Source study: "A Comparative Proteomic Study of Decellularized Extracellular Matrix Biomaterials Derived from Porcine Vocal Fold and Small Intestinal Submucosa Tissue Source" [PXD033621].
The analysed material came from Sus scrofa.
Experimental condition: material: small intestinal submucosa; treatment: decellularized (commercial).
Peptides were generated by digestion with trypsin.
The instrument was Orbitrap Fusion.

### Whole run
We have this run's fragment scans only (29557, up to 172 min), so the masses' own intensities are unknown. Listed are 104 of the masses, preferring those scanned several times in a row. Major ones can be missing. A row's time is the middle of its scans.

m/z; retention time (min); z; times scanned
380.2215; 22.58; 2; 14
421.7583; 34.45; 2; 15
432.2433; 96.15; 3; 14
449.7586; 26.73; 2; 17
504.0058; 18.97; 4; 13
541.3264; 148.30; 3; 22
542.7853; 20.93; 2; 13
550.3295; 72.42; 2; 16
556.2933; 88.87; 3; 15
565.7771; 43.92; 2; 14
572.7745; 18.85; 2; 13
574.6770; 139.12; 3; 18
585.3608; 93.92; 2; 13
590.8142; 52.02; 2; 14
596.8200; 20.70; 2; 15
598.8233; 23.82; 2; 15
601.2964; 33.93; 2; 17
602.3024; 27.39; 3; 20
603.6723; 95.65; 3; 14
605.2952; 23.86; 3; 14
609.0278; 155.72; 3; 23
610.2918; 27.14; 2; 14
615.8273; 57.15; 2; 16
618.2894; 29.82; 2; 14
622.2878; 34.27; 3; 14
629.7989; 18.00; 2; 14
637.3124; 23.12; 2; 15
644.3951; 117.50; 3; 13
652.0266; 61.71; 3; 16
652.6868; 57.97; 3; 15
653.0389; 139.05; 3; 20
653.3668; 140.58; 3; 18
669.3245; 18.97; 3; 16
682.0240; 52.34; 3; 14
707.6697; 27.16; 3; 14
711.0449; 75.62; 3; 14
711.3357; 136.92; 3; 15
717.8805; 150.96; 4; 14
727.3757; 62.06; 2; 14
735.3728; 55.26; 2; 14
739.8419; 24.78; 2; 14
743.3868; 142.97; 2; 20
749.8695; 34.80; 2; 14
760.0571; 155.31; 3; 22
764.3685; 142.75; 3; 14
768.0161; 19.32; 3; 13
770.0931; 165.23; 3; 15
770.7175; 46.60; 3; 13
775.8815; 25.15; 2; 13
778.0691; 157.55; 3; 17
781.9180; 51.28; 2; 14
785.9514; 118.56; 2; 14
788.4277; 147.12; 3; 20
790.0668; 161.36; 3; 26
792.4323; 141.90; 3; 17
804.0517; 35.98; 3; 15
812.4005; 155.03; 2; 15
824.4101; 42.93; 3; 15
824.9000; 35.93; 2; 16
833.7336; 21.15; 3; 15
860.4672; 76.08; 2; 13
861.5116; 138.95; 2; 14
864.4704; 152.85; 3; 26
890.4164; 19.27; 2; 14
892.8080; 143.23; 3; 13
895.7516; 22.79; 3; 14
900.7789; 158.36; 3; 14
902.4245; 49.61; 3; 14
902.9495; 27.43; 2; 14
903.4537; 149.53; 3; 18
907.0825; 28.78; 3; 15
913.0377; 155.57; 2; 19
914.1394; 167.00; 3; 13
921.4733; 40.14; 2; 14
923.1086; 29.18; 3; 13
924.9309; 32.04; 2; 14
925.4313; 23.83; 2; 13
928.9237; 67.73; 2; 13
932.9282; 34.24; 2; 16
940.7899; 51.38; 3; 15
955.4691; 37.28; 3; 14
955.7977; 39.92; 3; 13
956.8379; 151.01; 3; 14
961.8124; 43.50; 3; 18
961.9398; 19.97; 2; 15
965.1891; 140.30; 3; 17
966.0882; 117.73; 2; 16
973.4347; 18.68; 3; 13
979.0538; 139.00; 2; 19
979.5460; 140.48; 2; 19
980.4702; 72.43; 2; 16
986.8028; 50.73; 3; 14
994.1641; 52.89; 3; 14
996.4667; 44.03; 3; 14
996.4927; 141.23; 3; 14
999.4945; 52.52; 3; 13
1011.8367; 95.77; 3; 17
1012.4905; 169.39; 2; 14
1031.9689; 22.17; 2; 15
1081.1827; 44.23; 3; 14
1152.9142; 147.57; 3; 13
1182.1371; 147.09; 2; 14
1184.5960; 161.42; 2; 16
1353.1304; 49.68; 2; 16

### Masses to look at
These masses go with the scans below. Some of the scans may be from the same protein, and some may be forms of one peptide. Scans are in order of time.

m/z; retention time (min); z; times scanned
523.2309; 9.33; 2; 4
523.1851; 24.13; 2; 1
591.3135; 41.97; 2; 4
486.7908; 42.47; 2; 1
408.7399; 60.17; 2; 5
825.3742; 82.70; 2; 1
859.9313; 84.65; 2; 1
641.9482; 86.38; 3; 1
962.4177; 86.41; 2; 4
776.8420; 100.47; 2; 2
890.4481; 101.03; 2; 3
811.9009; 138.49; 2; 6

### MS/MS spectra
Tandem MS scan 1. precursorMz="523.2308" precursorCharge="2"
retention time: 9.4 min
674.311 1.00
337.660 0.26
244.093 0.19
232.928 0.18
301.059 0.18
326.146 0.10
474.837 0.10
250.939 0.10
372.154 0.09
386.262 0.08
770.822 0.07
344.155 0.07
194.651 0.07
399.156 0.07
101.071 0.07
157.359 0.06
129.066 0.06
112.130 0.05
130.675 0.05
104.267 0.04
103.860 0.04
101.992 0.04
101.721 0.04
Fragment annotation: 101.071 [int GA-CO]; 129.066 [int GA]; 244.093 [int GGE]; 337.660 [y6 2+]; 344.155 [a5]; 372.154 [b5]; 674.311 [y6]
Candidate: EGAGGEGSPER [50%]

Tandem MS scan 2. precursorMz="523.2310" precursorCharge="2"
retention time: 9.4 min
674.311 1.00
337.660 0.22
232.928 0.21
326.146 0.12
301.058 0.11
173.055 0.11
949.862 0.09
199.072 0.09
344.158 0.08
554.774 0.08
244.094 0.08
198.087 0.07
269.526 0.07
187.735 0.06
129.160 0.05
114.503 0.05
Fragment annotation: 244.094 [int GGE]; 337.660 [y6 2+]; 674.311 [y6]
Candidate: EGAGGEGSPER [60%]

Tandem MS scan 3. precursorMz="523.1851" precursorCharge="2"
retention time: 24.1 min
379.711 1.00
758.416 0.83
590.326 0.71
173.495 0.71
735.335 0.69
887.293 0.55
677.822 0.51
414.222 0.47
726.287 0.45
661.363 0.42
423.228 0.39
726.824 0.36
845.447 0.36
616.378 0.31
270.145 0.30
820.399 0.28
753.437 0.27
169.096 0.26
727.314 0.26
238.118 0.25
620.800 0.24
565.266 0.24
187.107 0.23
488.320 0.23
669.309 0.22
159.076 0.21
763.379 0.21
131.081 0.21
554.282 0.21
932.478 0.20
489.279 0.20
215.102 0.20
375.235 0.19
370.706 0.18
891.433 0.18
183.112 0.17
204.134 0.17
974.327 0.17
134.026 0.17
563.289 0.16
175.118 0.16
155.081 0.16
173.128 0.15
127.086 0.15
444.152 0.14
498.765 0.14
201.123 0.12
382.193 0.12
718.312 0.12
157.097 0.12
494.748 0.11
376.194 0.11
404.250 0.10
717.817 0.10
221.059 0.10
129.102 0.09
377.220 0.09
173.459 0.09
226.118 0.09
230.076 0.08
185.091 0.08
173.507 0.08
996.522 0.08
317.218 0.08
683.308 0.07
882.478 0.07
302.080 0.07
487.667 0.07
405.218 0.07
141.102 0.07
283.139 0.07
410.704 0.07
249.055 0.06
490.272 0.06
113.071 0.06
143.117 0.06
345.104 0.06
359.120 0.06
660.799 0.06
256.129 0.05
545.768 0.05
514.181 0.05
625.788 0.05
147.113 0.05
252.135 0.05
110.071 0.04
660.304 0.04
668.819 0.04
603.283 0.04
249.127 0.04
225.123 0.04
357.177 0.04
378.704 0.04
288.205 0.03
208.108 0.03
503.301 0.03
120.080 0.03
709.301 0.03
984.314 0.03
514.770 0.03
Fragment annotation: 129.102 [y1-H2O]; 131.081 [a2]; 147.113 [y1]; 159.076 [b2]; 187.107 [y2-NH3]; 204.134 [y2]; 283.139 [y5 2+]; 302.080 [b3-H2O]; 317.218 [y3]; 404.250 [y4]; 444.152 [y7 2+]; 487.667 [y8 2+]; 514.181 [precursor-H2O 2+]; 565.266 [y5]; 726.287 [y6]; 887.293 [y7]; 974.327 [y8]
Candidate: ASC(+58.01)C(+58.01)C(+58.01)SLGK [99%]
Probable co-eluting peptide: VDNDENEHQLSLR/3 at m/z 523.58, with 175.118 [y1]; 215.102 [b2]; 288.205 [y2]; 375.235 [y3]; 488.320 [y4]; 616.378 [y5]; 753.437 [y6]; 882.478 [y7]; 996.522 [y8]

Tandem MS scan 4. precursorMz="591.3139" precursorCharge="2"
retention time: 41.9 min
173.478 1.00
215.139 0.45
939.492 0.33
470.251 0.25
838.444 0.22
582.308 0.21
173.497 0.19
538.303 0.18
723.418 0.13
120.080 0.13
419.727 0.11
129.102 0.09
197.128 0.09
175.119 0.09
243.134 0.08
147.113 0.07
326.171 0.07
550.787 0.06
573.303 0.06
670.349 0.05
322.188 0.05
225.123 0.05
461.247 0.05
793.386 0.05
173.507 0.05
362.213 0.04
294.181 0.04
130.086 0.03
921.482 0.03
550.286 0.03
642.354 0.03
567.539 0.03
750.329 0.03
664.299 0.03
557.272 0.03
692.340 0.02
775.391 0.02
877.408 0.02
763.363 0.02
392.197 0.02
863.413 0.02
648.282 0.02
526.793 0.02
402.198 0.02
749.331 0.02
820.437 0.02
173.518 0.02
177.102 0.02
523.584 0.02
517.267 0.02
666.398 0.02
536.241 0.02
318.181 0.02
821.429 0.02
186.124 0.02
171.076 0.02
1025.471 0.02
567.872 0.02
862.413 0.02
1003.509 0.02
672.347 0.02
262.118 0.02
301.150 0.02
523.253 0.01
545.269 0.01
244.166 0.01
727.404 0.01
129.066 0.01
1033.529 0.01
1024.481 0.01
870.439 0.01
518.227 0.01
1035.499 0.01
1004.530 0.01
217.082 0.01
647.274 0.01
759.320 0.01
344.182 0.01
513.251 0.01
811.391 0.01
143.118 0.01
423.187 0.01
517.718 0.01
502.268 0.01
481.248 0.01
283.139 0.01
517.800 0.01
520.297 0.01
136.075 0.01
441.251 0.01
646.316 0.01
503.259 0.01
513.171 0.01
Fragment annotation: 120.080 [immonium F]; 129.102 [y1-H2O]; 130.086 [y1-NH3]; 147.113 [y1]; 186.124 [int GK]; 215.139 [a2]; 217.082 [int TN(+0.98)]; 225.123 [b2-H2O]; 243.134 [b2]; 294.181 [y2]; 301.150 [int N(+0.98)GK]; 326.171 [b3-H2O]; 344.182 [b3]; 362.213 [y6 2+]; 392.197 [int PFF]; 402.198 [int TN(+0.98)GK]; 419.727 [y7 2+]; 441.251 [y3]; 461.247 [y8-H2O 2+]; 470.251 [y8 2+]; 526.793 [y9 2+]; 538.303 [y4]; 582.308 [precursor-H2O 2+]; 666.398 [y5]; 723.418 [y6]; 838.444 [y7]; 870.439 [b8-H2O]; 921.482 [y8-H2O]; 939.492 [y8]
Candidate: EITN(+0.98)GKPFFK [99%]

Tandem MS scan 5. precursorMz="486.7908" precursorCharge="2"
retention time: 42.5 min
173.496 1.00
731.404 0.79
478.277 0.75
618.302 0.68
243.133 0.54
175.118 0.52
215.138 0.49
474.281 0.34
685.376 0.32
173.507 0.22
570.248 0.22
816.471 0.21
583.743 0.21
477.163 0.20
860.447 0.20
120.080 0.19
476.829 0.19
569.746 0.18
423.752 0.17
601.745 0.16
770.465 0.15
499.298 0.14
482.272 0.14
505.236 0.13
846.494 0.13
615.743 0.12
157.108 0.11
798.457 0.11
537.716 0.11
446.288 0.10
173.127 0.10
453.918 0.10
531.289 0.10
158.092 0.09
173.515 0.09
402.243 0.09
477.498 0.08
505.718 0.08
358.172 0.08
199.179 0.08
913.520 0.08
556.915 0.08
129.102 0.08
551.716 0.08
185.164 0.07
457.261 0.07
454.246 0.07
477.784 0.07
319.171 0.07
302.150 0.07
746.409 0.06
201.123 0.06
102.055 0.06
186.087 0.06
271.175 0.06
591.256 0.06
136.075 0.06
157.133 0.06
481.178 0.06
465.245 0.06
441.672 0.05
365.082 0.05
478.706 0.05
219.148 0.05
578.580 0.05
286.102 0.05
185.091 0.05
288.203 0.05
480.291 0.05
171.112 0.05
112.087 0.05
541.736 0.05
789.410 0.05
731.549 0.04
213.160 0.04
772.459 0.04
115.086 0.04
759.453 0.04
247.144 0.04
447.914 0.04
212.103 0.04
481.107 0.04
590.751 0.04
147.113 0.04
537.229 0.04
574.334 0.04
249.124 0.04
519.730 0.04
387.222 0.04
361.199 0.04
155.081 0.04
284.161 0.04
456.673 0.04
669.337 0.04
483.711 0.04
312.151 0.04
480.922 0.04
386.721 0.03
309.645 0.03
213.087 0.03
Fragment annotation: 112.087 [immonium R-NH3]; 120.080 [immonium F]; 157.108 [y1-H2O]; 158.092 [y1-NH3]; 175.118 [y1]; 271.175 [y2-NH3]; 288.203 [y2]; 361.199 [b3]; 402.243 [y3]; 446.288 [a4]; 457.261 [b4-NH3]; 474.281 [b4]; 477.784 [precursor-H2O 2+]; 478.277 [precursor-NH3 2+]; 482.272 [y4-NH3]; 499.298 [y4]; 685.376 [b6]; 759.453 [y6]; 770.465 [a7]; 798.457 [b7]; 816.471 [y7]
Candidate: RGFIPNIR [99%]

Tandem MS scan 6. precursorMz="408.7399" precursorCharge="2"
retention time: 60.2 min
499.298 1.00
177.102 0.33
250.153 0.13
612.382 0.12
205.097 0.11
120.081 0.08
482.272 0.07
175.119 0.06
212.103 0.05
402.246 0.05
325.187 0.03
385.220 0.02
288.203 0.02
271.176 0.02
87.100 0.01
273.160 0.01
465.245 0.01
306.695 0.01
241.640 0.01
Relative to scan 5, this peptide measures about 156.10 Da lighter. Recurring here: scan 5's y1, y2, y3 and y4. Moved by the same mass: that scan's b3 to 205.097 (b2 here).
Fragment annotation: 120.081 [immonium F]; 175.119 [y1]; 177.102 [a2]; 205.097 [b2]; 212.103 [int PN]; 241.640 [y4-NH3 2+]; 250.153 [y4 2+]; 271.176 [y2-NH3]; 288.203 [y2]; 306.695 [y5 2+]; 325.187 [int IPN]; 385.220 [y3-NH3]; 402.246 [y3]; 482.272 [y4-NH3]; 499.298 [y4]; 612.382 [y5]
Candidate: GFIPNIR [99%]

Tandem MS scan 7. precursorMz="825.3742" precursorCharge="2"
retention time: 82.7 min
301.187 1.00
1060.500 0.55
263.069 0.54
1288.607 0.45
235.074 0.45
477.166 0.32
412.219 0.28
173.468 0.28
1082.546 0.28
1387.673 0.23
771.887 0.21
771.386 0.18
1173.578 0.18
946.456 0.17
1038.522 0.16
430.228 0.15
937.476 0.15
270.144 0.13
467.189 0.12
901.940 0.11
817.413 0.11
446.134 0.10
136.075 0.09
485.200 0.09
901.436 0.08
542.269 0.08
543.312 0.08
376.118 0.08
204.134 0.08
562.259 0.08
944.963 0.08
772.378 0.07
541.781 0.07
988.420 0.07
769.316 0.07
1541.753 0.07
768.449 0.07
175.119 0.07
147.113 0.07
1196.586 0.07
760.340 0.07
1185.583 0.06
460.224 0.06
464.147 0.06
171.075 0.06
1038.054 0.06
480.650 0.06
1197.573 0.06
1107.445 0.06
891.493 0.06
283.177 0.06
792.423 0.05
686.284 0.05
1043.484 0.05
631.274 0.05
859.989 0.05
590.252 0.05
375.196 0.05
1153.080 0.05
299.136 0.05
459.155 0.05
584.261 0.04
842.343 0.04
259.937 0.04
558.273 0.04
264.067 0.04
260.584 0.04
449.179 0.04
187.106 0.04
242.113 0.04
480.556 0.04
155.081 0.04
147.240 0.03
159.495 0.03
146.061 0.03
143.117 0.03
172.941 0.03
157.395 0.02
Fragment annotation: 147.113 [y1]; 155.081 [int PG]; 187.106 [y2-NH3]; 204.134 [y2]; 235.074 [a2]; 263.069 [b2]; 283.177 [y3-H2O]; 301.187 [y3]; 376.118 [int C(+58.01)VD]; 412.219 [y4-H2O]; 430.228 [y4]; 459.155 [b4-H2O]; 477.166 [b4]; 543.312 [y5]; 590.252 [b5]; 686.284 [b6-H2O]; 817.413 [y7]; 946.456 [y8]; 1060.500 [y9]; 1107.445 [b9]; 1173.578 [y10]; 1288.607 [y11]; 1387.673 [y12]
Candidate: TC(+58.01)VDINEC(+58.01)LLEPGK [99%]

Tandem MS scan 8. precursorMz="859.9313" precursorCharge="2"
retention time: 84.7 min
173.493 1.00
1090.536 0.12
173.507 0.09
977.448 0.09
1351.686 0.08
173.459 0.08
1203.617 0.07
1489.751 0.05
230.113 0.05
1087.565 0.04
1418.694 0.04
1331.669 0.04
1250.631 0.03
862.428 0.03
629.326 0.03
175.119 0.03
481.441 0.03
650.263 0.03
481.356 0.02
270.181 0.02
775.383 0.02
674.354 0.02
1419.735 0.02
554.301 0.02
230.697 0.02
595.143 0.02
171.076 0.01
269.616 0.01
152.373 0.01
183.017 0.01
Fragment annotation: 175.119 [y1]; 230.113 [b2]; 629.326 [b6]; 674.354 [y6]; 775.383 [y7]; 862.428 [y8]; 977.448 [y9]; 1090.536 [y10]; 1203.617 [y11]; 1331.669 [y12]; 1418.694 [y13]; 1489.751 [y14]
Candidate: TQASQLLDSTEAALDR [99%]

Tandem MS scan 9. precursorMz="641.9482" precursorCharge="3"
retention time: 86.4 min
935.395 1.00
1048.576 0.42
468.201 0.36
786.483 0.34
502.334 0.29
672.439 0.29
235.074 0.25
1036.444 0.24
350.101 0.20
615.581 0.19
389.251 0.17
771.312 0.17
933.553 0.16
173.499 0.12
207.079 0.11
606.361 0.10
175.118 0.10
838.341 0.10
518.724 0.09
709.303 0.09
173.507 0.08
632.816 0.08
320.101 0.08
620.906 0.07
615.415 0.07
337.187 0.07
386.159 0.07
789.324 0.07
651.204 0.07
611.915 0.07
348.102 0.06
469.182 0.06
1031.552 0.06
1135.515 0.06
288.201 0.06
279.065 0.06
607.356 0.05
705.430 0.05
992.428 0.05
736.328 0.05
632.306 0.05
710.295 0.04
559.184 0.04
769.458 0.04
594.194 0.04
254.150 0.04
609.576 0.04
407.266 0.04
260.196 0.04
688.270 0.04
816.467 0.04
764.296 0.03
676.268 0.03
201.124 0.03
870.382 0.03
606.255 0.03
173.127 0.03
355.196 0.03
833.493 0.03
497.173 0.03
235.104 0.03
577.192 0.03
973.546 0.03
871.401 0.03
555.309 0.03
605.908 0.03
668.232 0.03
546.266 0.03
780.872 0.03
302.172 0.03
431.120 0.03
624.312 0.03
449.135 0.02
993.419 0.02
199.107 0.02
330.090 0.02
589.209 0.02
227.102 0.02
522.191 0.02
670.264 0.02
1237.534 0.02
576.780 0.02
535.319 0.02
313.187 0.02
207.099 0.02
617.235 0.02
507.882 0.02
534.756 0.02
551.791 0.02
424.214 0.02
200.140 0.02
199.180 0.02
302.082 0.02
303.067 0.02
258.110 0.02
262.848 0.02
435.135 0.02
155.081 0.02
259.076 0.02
Fragment annotation: 175.118 [y1]; 254.150 [int PGV]; 288.201 [y2]; 302.172 [int TVT]; 320.101 [a2]; 330.090 [b2-H2O]; 348.102 [b2]; 355.196 [int PGVT]; 435.135 [b3]; 468.201 [y7 2+]; 518.724 [y8 2+]; 546.266 [y4]; 555.309 [int PGVTVT]; 589.209 [b5]; 670.264 [b6-H2O]; 688.270 [b6]; 709.303 [y5]; 771.312 [b7-H2O]; 789.324 [b7]; 838.341 [y6]; 870.382 [b8-H2O]; 935.395 [y7]; 1036.444 [y8]; 1135.515 [y9]
Candidate: C(+58.01)WSPGVTVTPEM(+31.99)C(+58.01)PIR [90%]

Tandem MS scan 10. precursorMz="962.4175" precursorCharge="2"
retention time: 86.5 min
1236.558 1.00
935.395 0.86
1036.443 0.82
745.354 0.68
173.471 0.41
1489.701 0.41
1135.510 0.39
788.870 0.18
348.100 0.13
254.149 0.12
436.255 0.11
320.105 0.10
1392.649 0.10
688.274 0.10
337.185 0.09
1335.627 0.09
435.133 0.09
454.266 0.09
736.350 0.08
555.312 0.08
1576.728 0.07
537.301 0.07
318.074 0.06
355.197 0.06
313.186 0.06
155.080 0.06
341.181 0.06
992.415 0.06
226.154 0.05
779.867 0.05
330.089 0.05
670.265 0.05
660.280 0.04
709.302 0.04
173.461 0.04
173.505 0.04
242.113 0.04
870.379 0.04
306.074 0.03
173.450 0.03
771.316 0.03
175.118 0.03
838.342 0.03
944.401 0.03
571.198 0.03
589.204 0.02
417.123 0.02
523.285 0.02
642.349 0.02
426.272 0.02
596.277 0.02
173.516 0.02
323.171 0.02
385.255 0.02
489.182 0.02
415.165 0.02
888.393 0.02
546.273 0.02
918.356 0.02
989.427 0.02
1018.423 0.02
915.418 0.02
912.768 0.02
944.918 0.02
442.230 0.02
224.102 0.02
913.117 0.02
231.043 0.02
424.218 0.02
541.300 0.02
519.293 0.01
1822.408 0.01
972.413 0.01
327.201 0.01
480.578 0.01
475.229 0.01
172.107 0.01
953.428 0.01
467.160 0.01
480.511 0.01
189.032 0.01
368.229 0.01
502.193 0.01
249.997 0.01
Same neutral mass as scan 9, in a different charge state and at about the same time. Shared peaks include scan 9's b6, y1, y4, y5, y6, y7, y8 and y9.
Fragment annotation: 155.080 [int PG]; 175.118 [y1]; 224.102 [int SPG-H2O]; 242.113 [int SPG]; 254.149 [int PGV]; 320.105 [a2]; 330.089 [b2-H2O]; 341.181 [int SPGV]; 348.100 [b2]; 355.197 [int PGVT]; 368.229 [y3-NH3]; 385.255 [y3]; 417.123 [b3-H2O]; 435.133 [b3]; 454.266 [int PGVTV]; 546.273 [y4]; 555.312 [int PGVTVT]; 571.198 [b5-H2O]; 589.204 [b5]; 660.280 [a6]; 670.265 [b6-H2O]; 688.274 [b6]; 709.302 [y5]; 736.350 [y13-H2O 2+]; 745.354 [y13 2+]; 771.316 [b7-H2O]; 779.867 [y14-H2O 2+]; 788.870 [y14 2+]; 838.342 [y6]; 870.379 [b8-H2O]; 888.393 [b8]; 935.395 [y7]; 1018.423 [y8-H2O]; 1036.443 [y8]; 1135.510 [y9]; 1236.558 [y10]; 1335.627 [y11]; 1392.649 [y12]; 1489.701 [y13]; 1576.728 [y14]
Candidate: C(+58.01)WSPGVTVTPEM(+31.99)C(+58.01)PIR [90%]

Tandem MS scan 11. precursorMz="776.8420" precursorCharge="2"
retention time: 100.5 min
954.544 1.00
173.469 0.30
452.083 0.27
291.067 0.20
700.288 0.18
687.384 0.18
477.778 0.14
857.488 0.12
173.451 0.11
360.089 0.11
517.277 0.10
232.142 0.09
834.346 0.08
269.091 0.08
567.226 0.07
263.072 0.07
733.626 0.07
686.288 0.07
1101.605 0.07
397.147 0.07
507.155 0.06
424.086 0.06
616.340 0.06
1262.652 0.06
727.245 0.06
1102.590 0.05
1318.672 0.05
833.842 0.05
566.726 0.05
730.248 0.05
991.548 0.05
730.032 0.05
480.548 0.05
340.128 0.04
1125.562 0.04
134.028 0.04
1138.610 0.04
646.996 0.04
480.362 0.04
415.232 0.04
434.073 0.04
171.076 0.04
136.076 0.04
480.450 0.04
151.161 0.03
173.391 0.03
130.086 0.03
Fragment annotation: 134.028 [a1]; 232.142 [y2]; 263.072 [a2]; 291.067 [b2]; 424.086 [a3]; 434.073 [b3-H2O]; 452.083 [b3]; 477.778 [y10 2+]; 517.277 [y5]; 616.340 [y6]; 687.384 [y7]; 857.488 [y9]; 954.544 [y10]; 1101.605 [y11]
Candidate: C(+58.01)EC(+58.01)FPGLAVGLDGR [99%]

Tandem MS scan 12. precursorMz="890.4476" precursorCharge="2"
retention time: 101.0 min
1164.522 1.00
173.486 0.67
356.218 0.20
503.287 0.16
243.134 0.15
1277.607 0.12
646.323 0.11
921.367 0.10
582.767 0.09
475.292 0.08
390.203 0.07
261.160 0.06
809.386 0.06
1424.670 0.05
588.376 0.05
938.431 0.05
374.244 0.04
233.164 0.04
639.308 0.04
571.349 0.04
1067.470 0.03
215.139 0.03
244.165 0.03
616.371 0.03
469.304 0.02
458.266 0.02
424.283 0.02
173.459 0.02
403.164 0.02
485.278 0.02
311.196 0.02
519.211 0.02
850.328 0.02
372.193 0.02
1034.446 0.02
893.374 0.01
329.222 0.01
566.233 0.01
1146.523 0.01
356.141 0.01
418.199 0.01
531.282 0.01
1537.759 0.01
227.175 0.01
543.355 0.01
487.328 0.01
Fragment annotation: 215.139 [a2]; 233.164 [int LF-CO]; 243.134 [b2]; 244.165 [y2]; 261.160 [int LF]; 356.218 [b3]; 372.193 [int ELF-H2O]; 374.244 [int LFL]; 390.203 [int ELF]; 403.164 [int P(+15.99)M(+15.99)AA]; 475.292 [a4]; 485.278 [b4-H2O]; 503.287 [b4]; 519.211 [int PEEY]; 582.767 [y10 2+]; 588.376 [a5]; 616.371 [b5]; 639.308 [y11 2+]; 646.323 [y6]; 809.386 [y7]; 938.431 [y8]; 1067.470 [y9]; 1146.523 [y10-H2O]; 1164.522 [y10]; 1277.607 [y11]; 1424.670 [y12]; 1537.759 [y13]
Candidate: LELFLPEEYP(+15.99)M(+15.99)AAPK [70%]

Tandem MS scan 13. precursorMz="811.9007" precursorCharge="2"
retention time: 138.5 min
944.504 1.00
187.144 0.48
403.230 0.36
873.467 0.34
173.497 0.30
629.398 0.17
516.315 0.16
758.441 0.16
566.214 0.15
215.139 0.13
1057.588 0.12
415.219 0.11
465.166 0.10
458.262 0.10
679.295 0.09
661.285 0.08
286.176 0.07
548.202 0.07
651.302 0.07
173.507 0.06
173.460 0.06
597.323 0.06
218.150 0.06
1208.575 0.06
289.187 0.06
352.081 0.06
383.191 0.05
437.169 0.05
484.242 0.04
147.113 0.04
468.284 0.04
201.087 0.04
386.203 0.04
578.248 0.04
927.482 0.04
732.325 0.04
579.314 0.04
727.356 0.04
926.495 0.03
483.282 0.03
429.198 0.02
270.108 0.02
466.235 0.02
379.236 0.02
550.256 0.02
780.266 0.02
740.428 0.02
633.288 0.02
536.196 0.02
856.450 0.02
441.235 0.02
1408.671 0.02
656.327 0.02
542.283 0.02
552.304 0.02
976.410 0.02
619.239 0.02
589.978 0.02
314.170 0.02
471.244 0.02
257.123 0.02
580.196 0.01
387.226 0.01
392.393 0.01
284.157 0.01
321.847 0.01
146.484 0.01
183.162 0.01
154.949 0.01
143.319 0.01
Fragment annotation: 147.113 [y1]; 187.144 [a2]; 201.087 [int AE]; 215.139 [b2]; 218.150 [y2]; 257.123 [int NAA]; 286.176 [b3]; 289.187 [y3]; 314.170 [int IAE]; 352.081 [int AEC(+47.98)]; 386.203 [y4-NH3]; 387.226 [a4]; 403.230 [y4]; 415.219 [b4]; 429.198 [int LADE]; 465.166 [int IAEC(+47.98)]; 471.244 [int DELI]; 516.315 [y5]; 548.202 [b5-H2O]; 566.214 [b5]; 629.398 [y6]; 651.302 [a6]; 661.285 [b6-H2O]; 679.295 [b6]; 732.325 [b7-H2O]; 740.428 [y7-H2O]; 758.441 [y7]; 873.467 [y8]; 926.495 [y9-H2O]; 927.482 [y9-NH3]; 944.504 [y9]; 1057.588 [y10]; 1208.575 [y11]; 1408.671 [y13]
Candidate: TIAEC(+47.98)LADELINAAK [90%]

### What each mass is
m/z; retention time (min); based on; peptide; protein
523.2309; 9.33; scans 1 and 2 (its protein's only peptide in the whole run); EGAGGEGSPER (uncertain); AP3S1, if the peptide is right (rests on one peptide)
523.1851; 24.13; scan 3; ASC(+58.01)C(+58.01)C(+58.01)SLGK; FBN1
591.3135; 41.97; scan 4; EITN(+0.98)GKPFFK; FBN1
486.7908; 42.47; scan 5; RGFIPNIR; FBN1
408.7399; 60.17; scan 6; GFIPNIR; FBN1
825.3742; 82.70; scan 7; TC(+58.01)VDINEC(+58.01)LLEPGK; FBN1
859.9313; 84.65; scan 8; TQASQLLDSTEAALDR; Laminin subunit alpha-5 (A0A480YRQ6)
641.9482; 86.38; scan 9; C(+58.01)WSPGVTVTPEM(+31.99)C(+58.01)PIR; FBN1
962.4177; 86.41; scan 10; C(+58.01)WSPGVTVTPEM(+31.99)C(+58.01)PIR; FBN1
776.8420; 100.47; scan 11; C(+58.01)EC(+58.01)FPGLAVGLDGR; FBN1
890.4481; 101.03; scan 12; LELFLPEEYP(+15.99)M(+15.99)AAPK (uncertain); UBC core domain-containing protein (A0A8D0PWY2), if the peptide is right
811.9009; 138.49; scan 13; TIAEC(+47.98)LADELINAAK; RPS5

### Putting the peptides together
- Scans 3, 4, 5, 6, 7, 9, 10 and 11: 7 peptides of Fibrillin-1 (FBN1, Q9TV36). These scans cover residues 233-240, 365-380, 637-650, 1018-1027, 1560-1568 and 1970-1983 of its 2871 residues.